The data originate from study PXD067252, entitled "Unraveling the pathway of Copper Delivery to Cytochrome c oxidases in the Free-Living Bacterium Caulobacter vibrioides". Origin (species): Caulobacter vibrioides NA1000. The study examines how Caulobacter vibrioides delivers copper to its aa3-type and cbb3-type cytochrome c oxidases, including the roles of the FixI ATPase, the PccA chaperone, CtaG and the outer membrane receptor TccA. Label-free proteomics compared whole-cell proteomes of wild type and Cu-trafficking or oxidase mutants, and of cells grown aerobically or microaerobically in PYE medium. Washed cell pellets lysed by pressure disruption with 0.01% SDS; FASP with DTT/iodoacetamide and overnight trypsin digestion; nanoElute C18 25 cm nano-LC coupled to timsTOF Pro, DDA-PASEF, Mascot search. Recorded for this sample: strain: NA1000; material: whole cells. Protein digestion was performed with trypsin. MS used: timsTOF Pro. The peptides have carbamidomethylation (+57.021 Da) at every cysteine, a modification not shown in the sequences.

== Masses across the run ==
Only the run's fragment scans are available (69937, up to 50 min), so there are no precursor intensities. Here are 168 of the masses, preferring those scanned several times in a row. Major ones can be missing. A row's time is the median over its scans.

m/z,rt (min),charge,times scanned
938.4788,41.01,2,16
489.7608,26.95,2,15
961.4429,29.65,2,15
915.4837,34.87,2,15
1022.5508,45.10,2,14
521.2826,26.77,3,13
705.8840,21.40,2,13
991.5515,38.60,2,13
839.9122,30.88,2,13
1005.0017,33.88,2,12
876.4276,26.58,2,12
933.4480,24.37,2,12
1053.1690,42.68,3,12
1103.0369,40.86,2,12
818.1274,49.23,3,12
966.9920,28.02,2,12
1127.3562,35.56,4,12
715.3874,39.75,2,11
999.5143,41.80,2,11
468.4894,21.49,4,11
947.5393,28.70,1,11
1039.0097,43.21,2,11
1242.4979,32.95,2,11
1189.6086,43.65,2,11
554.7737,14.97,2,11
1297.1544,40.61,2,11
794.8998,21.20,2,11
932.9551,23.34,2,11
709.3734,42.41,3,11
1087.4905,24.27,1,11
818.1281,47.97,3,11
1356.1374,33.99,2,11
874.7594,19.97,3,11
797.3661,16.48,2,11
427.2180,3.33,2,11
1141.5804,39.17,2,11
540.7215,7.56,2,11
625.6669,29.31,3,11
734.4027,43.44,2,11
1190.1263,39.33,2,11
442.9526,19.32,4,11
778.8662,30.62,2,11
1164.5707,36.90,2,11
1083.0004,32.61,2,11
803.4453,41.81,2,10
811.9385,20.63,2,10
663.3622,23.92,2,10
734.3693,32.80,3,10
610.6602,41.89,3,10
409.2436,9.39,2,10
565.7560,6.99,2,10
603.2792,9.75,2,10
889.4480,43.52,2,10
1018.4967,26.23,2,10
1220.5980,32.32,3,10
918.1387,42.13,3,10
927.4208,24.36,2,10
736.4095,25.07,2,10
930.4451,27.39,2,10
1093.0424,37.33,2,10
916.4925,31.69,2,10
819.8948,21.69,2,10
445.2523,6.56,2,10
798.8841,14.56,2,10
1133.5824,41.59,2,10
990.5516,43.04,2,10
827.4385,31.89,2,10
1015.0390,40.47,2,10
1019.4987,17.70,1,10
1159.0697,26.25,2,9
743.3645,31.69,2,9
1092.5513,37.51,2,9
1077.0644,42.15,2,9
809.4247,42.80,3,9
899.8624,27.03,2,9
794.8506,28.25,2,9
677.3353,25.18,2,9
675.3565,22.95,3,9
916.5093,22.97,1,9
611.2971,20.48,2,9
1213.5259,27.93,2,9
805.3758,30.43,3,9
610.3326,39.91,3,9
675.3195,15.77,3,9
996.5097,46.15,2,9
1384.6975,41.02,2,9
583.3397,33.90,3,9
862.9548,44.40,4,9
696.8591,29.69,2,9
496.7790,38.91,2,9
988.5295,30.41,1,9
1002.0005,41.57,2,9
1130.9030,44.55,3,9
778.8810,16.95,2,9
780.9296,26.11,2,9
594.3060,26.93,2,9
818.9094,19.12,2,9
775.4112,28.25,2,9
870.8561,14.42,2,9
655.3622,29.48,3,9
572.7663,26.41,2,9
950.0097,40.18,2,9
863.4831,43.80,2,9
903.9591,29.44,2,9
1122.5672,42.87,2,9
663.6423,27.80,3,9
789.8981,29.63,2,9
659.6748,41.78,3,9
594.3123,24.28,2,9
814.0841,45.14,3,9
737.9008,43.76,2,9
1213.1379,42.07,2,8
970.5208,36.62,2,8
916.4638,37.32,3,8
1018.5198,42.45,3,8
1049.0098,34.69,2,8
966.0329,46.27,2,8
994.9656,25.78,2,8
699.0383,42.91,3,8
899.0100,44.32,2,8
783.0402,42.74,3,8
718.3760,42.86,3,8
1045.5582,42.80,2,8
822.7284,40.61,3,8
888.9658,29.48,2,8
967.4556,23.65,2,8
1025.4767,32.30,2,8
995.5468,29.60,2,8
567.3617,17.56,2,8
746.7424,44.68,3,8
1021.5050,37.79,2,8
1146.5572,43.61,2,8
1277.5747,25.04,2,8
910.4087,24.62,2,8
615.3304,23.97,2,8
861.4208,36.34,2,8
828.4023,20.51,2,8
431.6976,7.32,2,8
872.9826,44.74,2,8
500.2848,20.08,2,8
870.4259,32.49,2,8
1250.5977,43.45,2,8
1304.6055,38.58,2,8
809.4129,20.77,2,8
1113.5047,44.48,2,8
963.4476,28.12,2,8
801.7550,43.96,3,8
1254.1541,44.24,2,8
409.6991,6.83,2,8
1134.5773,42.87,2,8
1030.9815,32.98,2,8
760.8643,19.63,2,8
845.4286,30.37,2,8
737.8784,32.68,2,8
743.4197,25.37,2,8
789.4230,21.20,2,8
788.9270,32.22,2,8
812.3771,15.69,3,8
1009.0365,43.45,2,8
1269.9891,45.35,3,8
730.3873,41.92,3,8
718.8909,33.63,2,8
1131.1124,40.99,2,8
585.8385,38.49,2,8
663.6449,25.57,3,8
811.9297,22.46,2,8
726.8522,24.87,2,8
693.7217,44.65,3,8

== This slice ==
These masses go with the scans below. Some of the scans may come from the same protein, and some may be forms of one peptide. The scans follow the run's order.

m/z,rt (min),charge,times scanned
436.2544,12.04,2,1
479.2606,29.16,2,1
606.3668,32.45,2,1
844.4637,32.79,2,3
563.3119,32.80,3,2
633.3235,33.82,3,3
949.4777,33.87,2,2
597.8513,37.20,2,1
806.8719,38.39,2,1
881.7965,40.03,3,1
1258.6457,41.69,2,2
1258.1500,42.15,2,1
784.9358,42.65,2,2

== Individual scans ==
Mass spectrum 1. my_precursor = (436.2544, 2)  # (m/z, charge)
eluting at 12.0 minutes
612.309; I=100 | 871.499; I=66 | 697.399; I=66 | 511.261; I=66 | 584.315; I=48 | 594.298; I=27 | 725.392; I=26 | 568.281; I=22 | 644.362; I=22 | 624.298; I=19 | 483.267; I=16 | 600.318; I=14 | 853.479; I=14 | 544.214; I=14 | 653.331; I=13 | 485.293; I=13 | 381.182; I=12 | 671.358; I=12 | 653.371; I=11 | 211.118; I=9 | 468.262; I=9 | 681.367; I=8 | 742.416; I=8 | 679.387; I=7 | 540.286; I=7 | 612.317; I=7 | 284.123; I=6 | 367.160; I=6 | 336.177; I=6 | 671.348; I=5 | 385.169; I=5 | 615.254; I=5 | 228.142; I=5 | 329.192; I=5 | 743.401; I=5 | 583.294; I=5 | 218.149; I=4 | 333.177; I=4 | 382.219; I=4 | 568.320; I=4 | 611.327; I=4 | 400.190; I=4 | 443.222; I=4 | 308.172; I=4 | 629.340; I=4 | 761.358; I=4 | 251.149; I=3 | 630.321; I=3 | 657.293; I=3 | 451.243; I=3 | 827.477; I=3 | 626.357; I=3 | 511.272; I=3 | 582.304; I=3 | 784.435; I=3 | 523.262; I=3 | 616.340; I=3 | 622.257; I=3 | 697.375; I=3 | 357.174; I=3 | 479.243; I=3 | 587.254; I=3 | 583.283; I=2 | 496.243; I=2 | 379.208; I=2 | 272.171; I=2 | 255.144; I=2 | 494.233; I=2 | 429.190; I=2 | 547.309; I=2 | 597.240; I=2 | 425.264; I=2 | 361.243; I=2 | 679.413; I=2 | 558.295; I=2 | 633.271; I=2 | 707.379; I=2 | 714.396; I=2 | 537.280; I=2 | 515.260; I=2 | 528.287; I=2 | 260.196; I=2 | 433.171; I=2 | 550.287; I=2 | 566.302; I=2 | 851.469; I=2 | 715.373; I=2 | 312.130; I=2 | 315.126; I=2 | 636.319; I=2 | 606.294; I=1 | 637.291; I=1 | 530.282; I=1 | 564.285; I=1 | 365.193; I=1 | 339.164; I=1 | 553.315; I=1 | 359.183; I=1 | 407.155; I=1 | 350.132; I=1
Ranking:
- ARPGETIK - firm, 99%
Protein: DegP/HtrA-family serine protease (CCNA_02846, A0A0H3CA51)
Fragment ions: 211.118 = b2-NH3, 228.142 = b2, 260.196 = y2, 284.123 = internal PGE, 308.172 = b3-NH3, 361.243 = y3, 365.193 = b4-NH3, 382.219 = b4, 385.169 = internal PGET, 483.267 = a5, 494.233 = b5-NH3, 511.261 = b5, 530.282 = y5-NH3, 547.309 = y5, 584.315 = a6, 594.298 = b6-H2O, 612.309 = b6, 644.362 = y6, 697.399 = a7, 707.379 = b7-H2O, 725.392 = b7, 871.499 = precursor

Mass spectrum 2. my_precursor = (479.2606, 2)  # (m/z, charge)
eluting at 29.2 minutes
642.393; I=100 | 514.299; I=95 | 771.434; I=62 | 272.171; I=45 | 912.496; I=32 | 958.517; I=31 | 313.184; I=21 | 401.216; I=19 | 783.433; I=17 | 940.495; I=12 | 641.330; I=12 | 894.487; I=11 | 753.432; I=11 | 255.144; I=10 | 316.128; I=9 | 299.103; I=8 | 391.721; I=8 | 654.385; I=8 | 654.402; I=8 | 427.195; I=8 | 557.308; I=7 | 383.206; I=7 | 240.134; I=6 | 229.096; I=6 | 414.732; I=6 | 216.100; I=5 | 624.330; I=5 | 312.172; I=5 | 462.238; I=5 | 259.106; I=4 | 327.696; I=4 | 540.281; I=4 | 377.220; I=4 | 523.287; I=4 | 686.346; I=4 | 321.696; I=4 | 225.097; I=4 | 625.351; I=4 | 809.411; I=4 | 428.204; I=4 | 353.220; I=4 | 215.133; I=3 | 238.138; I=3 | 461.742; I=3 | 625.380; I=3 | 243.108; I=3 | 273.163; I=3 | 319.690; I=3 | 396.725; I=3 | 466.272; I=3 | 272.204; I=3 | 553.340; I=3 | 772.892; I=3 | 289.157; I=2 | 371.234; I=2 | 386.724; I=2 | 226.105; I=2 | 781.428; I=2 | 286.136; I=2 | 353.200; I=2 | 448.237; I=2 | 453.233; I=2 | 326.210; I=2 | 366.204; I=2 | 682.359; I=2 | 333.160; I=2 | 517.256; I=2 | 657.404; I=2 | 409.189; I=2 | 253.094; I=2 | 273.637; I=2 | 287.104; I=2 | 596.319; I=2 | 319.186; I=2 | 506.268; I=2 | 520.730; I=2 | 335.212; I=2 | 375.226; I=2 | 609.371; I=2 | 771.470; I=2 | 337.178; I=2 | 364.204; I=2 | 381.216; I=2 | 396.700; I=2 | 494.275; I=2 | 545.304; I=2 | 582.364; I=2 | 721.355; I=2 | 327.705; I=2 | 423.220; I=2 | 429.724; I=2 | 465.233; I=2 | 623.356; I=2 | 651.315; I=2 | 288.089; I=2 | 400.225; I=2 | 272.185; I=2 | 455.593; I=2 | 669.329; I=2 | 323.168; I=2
Ranking:
- ASERLERP - good, 85%
Protein: Uncharacterized protein (CCNA_02372, A0A0H3CAA3)
Fragment ions: 255.144 = y2-NH3, 272.171 = y2, 383.206 = y3-H2O, 400.225 = y6^2, 401.216 = y3, 427.195 = b4-NH3, 514.299 = y4, 540.281 = b5-NH3, 557.308 = b5, 669.329 = b6-NH3, 686.346 = b6, 781.428 = y6-H2O

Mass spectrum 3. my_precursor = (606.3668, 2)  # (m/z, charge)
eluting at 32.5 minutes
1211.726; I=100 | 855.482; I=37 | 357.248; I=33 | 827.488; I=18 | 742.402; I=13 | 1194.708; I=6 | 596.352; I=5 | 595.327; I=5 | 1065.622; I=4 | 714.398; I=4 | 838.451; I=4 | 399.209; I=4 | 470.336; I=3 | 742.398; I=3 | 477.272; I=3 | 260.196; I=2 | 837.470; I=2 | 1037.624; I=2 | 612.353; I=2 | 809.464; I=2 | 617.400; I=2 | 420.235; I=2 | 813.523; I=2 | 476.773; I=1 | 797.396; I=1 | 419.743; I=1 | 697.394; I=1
Ranking:
- QNRPVFIPLK - firm, 99%
Protein: DegP/HtrA-family serine protease (CCNA_02846, A0A0H3CA51)
Fragment ions: 260.196 = y2, 357.248 = y3, 399.209 = b3, 470.336 = y4, 476.773 = b8^2, 595.327 = b5, 617.400 = y5, 742.398 = b6, 813.523 = y7, 827.488 = a7, 837.470 = b7-H2O, 838.451 = b7-NH3, 855.482 = b7, 1037.624 = a9, 1065.622 = b9, 1211.726 = precursor

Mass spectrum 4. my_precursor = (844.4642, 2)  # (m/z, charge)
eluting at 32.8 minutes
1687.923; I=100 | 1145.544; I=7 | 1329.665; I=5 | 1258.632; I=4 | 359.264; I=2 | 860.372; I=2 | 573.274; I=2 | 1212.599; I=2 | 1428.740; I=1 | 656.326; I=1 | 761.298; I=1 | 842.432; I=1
Ranking:
- ATLVGRDESTDLAVIK - good, 90%
Protein: DegP/HtrA-family serine protease (CCNA_02846, A0A0H3CA51)
Fragment ions: 359.264 = y3, 573.274 = b11^2, 656.326 = b13-H2O^2, 842.432 = b8, 1145.544 = b11, 1258.632 = b12, 1329.665 = b13, 1428.740 = b14, 1687.923 = precursor

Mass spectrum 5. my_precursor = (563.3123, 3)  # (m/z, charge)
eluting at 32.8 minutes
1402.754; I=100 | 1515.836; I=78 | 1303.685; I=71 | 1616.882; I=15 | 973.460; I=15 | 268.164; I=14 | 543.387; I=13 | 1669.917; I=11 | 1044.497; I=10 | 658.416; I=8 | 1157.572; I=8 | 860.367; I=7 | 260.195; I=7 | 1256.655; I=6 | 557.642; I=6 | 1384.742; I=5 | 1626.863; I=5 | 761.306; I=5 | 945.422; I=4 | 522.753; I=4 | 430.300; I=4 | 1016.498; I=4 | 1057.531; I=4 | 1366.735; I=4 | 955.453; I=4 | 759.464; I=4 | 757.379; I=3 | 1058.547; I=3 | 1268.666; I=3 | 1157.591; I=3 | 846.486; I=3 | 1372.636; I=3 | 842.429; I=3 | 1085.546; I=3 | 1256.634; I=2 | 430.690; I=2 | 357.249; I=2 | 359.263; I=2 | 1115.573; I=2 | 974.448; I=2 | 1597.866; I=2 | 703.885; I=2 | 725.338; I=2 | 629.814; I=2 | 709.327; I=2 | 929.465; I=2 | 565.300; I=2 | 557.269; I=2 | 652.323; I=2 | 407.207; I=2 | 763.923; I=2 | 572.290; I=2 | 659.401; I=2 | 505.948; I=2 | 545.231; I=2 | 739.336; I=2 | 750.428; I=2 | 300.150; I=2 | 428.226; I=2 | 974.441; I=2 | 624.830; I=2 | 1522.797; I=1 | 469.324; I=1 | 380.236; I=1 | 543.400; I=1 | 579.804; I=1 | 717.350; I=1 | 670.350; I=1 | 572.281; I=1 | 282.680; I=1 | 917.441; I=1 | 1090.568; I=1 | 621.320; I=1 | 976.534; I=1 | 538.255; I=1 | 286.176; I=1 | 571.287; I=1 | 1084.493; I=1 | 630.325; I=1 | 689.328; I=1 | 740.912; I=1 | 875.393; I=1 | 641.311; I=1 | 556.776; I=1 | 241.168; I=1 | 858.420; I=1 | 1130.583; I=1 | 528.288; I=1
Ranking:
- ATLVGRDESTDLAVIK - firm, 99%
Protein: DegP/HtrA-family serine protease (CCNA_02846, A0A0H3CA51)
Fragment ions: 260.195 = y2, 268.164 = b3-H2O, 286.176 = b3, 359.263 = y3, 380.236 = y7^2, 428.226 = internal VGRD, 430.300 = y4, 505.948 = y14^3, 543.387 = y5, 557.642 = precursor-NH3^3, 629.814 = b12^2, 658.416 = y6, 759.464 = y7, 842.429 = b8, 846.486 = y8, 929.465 = b9, 1090.568 = y10, 1303.685 = y12, 1384.742 = y13-H2O, 1402.754 = y13, 1515.836 = y14, 1616.882 = y15

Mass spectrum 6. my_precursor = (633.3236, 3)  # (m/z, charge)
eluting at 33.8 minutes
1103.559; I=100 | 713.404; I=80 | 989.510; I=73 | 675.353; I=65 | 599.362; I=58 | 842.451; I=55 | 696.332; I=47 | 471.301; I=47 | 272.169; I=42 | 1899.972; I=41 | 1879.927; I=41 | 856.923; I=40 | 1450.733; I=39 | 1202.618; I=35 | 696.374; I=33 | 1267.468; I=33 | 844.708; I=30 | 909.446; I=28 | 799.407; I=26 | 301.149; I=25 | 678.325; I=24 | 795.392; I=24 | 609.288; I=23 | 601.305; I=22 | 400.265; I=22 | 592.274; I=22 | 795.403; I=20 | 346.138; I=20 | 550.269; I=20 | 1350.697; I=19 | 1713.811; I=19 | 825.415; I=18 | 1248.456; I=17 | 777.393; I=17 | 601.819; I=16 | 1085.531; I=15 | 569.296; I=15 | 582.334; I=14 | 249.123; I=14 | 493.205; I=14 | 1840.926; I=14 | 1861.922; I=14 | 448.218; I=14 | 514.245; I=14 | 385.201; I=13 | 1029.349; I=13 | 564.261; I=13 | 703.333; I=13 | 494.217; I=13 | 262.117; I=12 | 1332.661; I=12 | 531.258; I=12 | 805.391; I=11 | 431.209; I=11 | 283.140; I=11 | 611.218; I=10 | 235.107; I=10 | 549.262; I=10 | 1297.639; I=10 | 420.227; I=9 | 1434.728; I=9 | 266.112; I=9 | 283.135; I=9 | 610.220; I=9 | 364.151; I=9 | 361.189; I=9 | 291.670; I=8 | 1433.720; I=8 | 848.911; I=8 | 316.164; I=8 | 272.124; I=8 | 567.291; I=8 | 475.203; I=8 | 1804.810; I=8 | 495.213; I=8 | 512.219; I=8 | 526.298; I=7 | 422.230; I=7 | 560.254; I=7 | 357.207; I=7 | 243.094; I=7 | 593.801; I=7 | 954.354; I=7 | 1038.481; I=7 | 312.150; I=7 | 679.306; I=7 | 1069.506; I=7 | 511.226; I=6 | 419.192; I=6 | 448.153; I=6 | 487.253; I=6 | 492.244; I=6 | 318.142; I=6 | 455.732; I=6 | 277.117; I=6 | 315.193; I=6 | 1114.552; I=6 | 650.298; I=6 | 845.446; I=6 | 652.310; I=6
Ranking:
- GKDFTFVNFENQAKPR - firm, 99%
Protein: DegP/HtrA-family serine protease (CCNA_02846, A0A0H3CA51)
Fragment ions: 249.123 = internal FT, 262.117 = internal NF, 272.169 = y2, 277.117 = internal FE, 283.140 = b3-H2O, 291.670 = y5-NH3^2, 301.149 = b3, 346.138 = internal DFT-H2O, 357.207 = y6^2, 361.189 = internal FVN, 364.151 = internal DFT, 400.265 = y3, 448.218 = b4, 471.301 = y4, 492.244 = internal KDFT, 531.258 = b5-H2O, 549.262 = b5, 582.334 = y5-NH3, 599.362 = y5, 601.819 = y10^2, 650.298 = b11^2, 675.353 = y11^2, 678.325 = b6-H2O, 679.306 = b6-NH3, 696.332 = b6, 696.374 = y6-NH3, 713.404 = y6, 777.393 = b7-H2O, 795.403 = b7, 799.407 = y13^2, 805.391 = b14-NH3^2, 825.415 = y7-NH3, 842.451 = y7, 856.923 = y14^2, 909.446 = b8, 989.510 = y8, 1085.531 = y9-H2O, 1103.559 = y9, 1202.618 = y10, 1332.661 = y11-NH3, 1433.720 = y12-NH3, 1434.728 = y12-NH3 isotope, 1450.733 = y12, 1840.926 = y15

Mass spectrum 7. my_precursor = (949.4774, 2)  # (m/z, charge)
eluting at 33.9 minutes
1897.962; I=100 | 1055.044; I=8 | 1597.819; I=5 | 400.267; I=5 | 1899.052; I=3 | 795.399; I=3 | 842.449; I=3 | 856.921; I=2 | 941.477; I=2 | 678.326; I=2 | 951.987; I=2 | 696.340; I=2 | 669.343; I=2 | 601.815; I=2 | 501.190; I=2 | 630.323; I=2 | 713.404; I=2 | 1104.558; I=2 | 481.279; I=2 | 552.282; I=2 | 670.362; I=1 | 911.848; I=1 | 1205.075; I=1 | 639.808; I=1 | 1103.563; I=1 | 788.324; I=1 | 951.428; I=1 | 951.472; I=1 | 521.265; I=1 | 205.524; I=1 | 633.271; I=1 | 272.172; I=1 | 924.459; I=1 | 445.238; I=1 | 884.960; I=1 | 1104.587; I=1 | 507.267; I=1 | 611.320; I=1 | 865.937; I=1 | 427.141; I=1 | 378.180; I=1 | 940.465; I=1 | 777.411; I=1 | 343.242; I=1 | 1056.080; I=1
Same neutral mass as scan 6, in a different charge state and at about the same time. The peaks in common include that scan's b7, y2, y3, y6, y7, y9, y10^2 and y14^2.
Ranking:
- GKDFTFVNFENQAKPR - firm, 99%
Protein: DegP/HtrA-family serine protease (CCNA_02846, A0A0H3CA51)
Fragment ions: 272.172 = y2, 400.267 = y3, 552.282 = y9^2, 601.815 = y10^2, 678.326 = b6-H2O, 696.340 = b6, 713.404 = y6, 795.399 = b7, 842.449 = y7, 856.921 = y14^2, 940.465 = precursor-H2O^2, 1103.563 = y9, 1104.558 = y9 isotope, 1597.819 = y13, 1897.962 = precursor

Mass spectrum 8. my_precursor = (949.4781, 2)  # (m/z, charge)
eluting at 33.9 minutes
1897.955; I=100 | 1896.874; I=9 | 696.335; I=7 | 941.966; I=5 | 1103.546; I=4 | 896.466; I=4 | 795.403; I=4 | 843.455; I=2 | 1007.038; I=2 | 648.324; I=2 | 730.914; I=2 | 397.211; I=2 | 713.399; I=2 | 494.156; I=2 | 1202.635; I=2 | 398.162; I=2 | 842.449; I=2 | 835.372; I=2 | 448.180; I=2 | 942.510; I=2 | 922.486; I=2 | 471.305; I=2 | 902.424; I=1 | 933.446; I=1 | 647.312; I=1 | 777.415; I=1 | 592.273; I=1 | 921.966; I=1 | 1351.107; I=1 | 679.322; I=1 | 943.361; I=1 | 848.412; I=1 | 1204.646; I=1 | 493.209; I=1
Same precursor as scan 7 and at about the same time. Recurring here: that scan's b6, b7, y6, y7 and y9.
Ranking:
- GKDFTFVNFENQAKPR - good, 90%
Protein: DegP/HtrA-family serine protease (CCNA_02846, A0A0H3CA51)
Fragment ions: 471.305 = y4, 696.335 = b6, 713.399 = y6, 795.403 = b7, 842.449 = y7, 848.412 = y14-NH3^2, 1103.546 = y9, 1202.635 = y10, 1897.955 = precursor

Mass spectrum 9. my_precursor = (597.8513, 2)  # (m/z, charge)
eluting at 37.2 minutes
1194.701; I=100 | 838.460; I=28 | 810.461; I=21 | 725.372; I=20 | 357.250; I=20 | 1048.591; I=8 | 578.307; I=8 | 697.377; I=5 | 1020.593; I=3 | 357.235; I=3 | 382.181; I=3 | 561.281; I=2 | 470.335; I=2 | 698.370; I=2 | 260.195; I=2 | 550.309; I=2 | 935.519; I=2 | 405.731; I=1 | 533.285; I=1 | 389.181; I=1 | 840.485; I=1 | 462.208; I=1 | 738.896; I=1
Relative to scan 3, the neutral mass is about 17.03 Da lighter. The peaks in common include that scan's y2, y3 and y4. Shifted by that mass: scan 3's b3 to 382.181, b5 to 578.307, b6 to 725.372, b7 to 838.460, b9 to 1048.591.
Ranking:
- [-17.0265]-QNRPVFIPLK - firm, 99%
Protein: DegP/HtrA-family serine protease (CCNA_02846, A0A0H3CA51)
Fragment ions: 260.195 = y2, 357.250 = y3, 382.181 = b3, 462.208 = b4-NH3, 470.335 = y4, 550.309 = a5, 561.281 = b5-NH3, 578.307 = b5, 697.377 = a6, 725.372 = b6, 810.461 = a7, 838.460 = b7, 935.519 = b8, 1048.591 = b9, 1194.701 = precursor

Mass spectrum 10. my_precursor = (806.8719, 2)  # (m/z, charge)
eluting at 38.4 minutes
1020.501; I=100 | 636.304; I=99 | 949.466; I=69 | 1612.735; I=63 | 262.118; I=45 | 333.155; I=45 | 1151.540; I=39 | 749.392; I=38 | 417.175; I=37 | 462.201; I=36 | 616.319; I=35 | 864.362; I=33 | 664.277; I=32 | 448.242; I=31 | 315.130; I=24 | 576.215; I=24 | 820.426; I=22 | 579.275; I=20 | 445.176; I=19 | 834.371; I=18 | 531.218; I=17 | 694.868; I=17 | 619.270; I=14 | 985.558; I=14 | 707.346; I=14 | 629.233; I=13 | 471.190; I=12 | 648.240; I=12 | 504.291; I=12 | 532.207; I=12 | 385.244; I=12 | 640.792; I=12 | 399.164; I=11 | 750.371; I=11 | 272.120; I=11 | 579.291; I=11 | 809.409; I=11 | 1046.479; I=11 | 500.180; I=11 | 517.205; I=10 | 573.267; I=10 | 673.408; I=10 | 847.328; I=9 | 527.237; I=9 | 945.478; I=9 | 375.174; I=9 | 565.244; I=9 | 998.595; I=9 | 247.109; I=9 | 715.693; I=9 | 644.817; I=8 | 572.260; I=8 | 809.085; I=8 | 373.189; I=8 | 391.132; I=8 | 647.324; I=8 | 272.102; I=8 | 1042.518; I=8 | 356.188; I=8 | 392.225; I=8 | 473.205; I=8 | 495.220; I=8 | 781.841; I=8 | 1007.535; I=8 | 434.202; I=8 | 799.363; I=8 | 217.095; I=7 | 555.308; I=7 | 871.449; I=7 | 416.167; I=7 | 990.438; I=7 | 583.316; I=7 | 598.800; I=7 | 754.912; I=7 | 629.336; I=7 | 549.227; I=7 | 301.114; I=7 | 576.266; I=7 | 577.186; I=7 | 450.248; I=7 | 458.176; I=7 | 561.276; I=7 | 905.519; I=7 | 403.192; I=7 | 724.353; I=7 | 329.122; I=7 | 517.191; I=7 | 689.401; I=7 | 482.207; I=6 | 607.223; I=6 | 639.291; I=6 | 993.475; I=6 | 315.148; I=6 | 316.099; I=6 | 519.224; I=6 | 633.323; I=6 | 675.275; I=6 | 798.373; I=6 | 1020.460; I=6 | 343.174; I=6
Ranking:
- FNAEMAEALGMSDVK - firm, 99%
Protein: DegP/HtrA-family serine protease (CCNA_02846, A0A0H3CA51)
Fragment ions: 262.118 = b2, 315.130 = internal NAE, 315.148 = b3-H2O, 333.155 = b3, 373.189 = internal ALGM, 434.202 = a4, 445.176 = b4-NH3, 448.242 = y4, 462.201 = b4, 561.276 = y5-H2O, 576.215 = b5-NH3, 576.266 = y11^2, 579.275 = y5, 619.270 = y6-NH3, 636.304 = y6, 640.792 = y12^2, 664.277 = b6, 749.392 = y7, 798.373 = precursor-NH3^2, 820.426 = y8, 847.328 = b8-NH3, 864.362 = b8, 949.466 = y9, 1020.501 = y10, 1151.540 = y11, 1612.735 = precursor

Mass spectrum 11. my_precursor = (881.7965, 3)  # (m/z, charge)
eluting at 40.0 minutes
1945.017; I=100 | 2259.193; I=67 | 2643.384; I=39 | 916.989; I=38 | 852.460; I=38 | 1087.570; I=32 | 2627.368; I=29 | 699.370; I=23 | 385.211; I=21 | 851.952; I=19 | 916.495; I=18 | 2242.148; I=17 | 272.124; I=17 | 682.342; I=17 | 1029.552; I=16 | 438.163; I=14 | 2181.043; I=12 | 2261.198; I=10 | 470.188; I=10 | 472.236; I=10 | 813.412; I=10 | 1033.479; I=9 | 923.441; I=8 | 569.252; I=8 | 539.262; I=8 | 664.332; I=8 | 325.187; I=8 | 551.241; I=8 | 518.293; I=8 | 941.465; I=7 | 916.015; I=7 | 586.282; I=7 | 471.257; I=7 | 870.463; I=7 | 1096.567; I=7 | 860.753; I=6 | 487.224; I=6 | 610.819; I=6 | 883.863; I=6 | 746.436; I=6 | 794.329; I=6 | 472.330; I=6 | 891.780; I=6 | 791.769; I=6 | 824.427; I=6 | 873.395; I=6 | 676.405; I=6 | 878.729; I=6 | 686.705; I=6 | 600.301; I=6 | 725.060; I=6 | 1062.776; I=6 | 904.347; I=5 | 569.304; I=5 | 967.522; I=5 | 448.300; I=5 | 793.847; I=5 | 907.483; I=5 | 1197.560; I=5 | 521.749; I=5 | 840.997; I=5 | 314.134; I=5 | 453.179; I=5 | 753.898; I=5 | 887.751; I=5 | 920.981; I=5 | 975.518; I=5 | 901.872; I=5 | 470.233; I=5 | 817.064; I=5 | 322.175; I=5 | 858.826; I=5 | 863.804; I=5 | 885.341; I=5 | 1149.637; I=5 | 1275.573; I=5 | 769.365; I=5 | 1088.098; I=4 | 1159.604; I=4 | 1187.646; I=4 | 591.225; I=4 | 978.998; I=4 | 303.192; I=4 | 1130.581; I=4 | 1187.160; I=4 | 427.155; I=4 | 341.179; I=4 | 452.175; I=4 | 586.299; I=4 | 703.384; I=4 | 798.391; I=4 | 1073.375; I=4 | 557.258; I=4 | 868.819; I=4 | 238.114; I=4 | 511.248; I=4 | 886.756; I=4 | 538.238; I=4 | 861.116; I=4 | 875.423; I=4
Ranking:
- GDVLSNINGAPVTSVADVTSAVETAKK - good, 90%
Protein: DegP/HtrA-family serine protease (CCNA_02846, A0A0H3CA51)
Fragment ions: 272.124 = b3, 325.187 = internal GAPV, 385.211 = b4, 472.236 = b5, 569.252 = b6-NH3, 586.282 = b6, 682.342 = b7-NH3, 699.370 = b7, 703.384 = y14^2, 746.436 = y7, 753.898 = y15^2, 813.412 = b8, 851.952 = y17^2, 852.460 = y17^2 isotope, 907.483 = y19-NH3^2, 916.495 = y9-H2O, 923.441 = b10-H2O, 941.465 = b10, 1029.552 = y21^2, 1945.017 = y20, 2242.148 = y23-NH3, 2259.193 = y23, 2643.384 = precursor

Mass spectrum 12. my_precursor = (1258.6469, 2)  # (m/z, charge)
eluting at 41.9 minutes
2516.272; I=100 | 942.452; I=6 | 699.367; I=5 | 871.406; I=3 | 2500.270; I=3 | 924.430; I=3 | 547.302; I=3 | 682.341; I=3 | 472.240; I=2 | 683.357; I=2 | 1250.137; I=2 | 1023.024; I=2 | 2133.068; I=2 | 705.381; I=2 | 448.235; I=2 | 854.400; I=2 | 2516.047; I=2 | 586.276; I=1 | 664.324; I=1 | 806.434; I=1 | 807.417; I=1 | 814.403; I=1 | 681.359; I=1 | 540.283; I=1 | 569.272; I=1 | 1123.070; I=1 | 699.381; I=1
Relative to scan 11, this peptide measures about 127.09 Da lighter. The peaks in common include scan 11's b5, b6 and b7.
Ranking:
- GDVLSNIN[+0.9840]GAPVTSVADVTSAVETAK - good, 90%
Protein: DegP/HtrA-family serine protease (CCNA_02846, A0A0H3CA51)
Fragment ions: 448.235 = y4, 472.240 = b5, 547.302 = y5, 586.276 = b6, 681.359 = b7-H2O, 682.341 = b7-NH3, 699.367 = b7, 705.381 = y7, 806.434 = y8, 814.403 = b8, 854.400 = b9-NH3, 871.406 = b9, 924.430 = b10-H2O, 942.452 = b10, 1023.024 = y21^2, 1123.070 = y23^2, 1250.137 = precursor-NH3^2, 2516.272 = precursor

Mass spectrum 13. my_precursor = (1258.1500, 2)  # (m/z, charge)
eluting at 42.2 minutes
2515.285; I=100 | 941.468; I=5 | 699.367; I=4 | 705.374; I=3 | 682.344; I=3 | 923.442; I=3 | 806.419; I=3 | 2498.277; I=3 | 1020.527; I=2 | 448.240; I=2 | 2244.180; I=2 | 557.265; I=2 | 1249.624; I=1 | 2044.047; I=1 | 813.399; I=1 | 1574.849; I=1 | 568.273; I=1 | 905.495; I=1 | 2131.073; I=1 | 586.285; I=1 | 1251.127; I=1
Relative to scan 12, this peptide measures about 0.99 Da lighter. Shared peaks include scan 12's b6, b7, y4, y7 and y8. Shifted by that mass: that scan's b8 to 813.399, b10 to 941.468.
Ranking:
- GDVLSNINGAPVTSVADVTSAVETAK - good, 90%
Protein: DegP/HtrA-family serine protease (CCNA_02846, A0A0H3CA51)
Fragment ions: 448.240 = y4, 568.273 = b6-H2O, 586.285 = b6, 682.344 = b7-NH3, 699.367 = b7, 705.374 = y7, 806.419 = y8, 813.399 = b8, 905.495 = y9, 923.442 = b10-H2O, 941.468 = b10, 1020.527 = y10, 1249.624 = precursor-NH3^2, 1574.849 = y16, 2044.047 = y21, 2131.073 = y22, 2244.180 = y23, 2515.285 = precursor

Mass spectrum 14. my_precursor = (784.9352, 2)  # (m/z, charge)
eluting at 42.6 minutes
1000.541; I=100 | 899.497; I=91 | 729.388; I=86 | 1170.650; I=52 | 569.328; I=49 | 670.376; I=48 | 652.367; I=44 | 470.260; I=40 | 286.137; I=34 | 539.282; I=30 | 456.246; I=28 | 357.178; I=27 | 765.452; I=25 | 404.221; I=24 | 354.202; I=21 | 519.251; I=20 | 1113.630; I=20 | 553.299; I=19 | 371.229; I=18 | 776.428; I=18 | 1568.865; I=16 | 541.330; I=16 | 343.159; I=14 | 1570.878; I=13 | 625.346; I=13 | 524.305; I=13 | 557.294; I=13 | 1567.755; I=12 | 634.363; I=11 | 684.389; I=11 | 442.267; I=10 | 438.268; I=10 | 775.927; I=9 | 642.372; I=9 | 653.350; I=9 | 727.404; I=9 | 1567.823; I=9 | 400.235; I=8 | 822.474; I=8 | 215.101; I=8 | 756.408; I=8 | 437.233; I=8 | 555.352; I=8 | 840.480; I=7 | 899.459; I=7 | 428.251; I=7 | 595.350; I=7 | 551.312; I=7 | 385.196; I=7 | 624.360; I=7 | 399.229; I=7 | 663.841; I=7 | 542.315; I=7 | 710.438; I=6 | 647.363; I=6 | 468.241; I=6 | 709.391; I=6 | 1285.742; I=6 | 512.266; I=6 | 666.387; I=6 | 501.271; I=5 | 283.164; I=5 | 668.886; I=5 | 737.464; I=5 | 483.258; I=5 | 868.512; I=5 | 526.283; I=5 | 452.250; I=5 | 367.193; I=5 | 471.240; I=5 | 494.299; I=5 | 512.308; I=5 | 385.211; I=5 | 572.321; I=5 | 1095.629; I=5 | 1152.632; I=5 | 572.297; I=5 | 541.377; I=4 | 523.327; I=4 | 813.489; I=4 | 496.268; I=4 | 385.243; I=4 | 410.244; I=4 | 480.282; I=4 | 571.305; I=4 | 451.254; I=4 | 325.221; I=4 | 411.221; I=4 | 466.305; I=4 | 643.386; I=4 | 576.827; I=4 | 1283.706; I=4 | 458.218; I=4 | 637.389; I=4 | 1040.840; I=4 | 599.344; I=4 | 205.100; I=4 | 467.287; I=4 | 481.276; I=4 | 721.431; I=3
Ranking:
- VDALGLTLGPIDAASR - firm, 99%
Protein: DegP/HtrA-family serine protease (CCNA_02846, A0A0H3CA51)
Fragment ions: 215.101 = b2, 286.137 = b3, 357.178 = internal DALG, 371.229 = a4, 385.196 = y8-NH3^2, 385.243 = internal LGLT, 399.229 = b4, 404.221 = y4, 428.251 = a5, 456.246 = b5, 468.241 = internal PIDAA, 519.251 = y5, 541.330 = a6, 551.312 = b6-H2O, 569.328 = b6, 576.827 = y12-H2O^2, 642.372 = y13^2, 652.367 = b7-H2O, 668.886 = y14-H2O^2, 670.376 = b7, 729.388 = y7, 765.452 = b8-H2O, 775.927 = precursor-H2O^2, 776.428 = precursor-NH3^2, 822.474 = b9-H2O, 840.480 = b9, 899.497 = y9, 1000.541 = y10, 1095.629 = y11-H2O, 1113.630 = y11, 1152.632 = y12-H2O, 1170.650 = y12, 1568.865 = precursor

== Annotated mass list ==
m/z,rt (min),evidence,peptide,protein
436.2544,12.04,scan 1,ARPGETIK,DegP/HtrA-family serine protease (A0A0H3CA51)
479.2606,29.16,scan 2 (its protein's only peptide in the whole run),ASERLERP,Uncharacterized protein (A0A0H3CAA3) (rests on one peptide)
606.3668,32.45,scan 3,QNRPVFIPLK,DegP/HtrA-family serine protease (A0A0H3CA51)
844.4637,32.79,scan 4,ATLVGRDESTDLAVIK,DegP/HtrA-family serine protease (A0A0H3CA51)
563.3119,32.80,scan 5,ATLVGRDESTDLAVIK,DegP/HtrA-family serine protease (A0A0H3CA51)
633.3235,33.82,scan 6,GKDFTFVNFENQAKPR,DegP/HtrA-family serine protease (A0A0H3CA51)
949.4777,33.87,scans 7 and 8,GKDFTFVNFENQAKPR,DegP/HtrA-family serine protease (A0A0H3CA51)
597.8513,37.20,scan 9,[-17.0265]-QNRPVFIPLK,DegP/HtrA-family serine protease (A0A0H3CA51)
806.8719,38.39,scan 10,FNAEMAEALGMSDVK,DegP/HtrA-family serine protease (A0A0H3CA51)
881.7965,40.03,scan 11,GDVLSNINGAPVTSVADVTSAVETAKK,DegP/HtrA-family serine protease (A0A0H3CA51)
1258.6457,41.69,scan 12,GDVLSNIN[+0.9840]GAPVTSVADVTSAVETAK,DegP/HtrA-family serine protease (A0A0H3CA51)
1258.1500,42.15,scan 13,GDVLSNINGAPVTSVADVTSAVETAK,DegP/HtrA-family serine protease (A0A0H3CA51)
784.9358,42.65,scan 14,VDALGLTLGPIDAASR,DegP/HtrA-family serine protease (A0A0H3CA51)

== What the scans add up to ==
- Scans 1, 3, 4, 5, 6, 7, 8, 9, 10, 11, 12, 13 and 14: 8 peptides of DegP/HtrA-family serine protease (CCNA_02846, A0A0H3CA51). These scans cover residues 166-181, 189-204, 318-332, 377-384, 433-448, 479-505 and 518-527 of its 530 residues.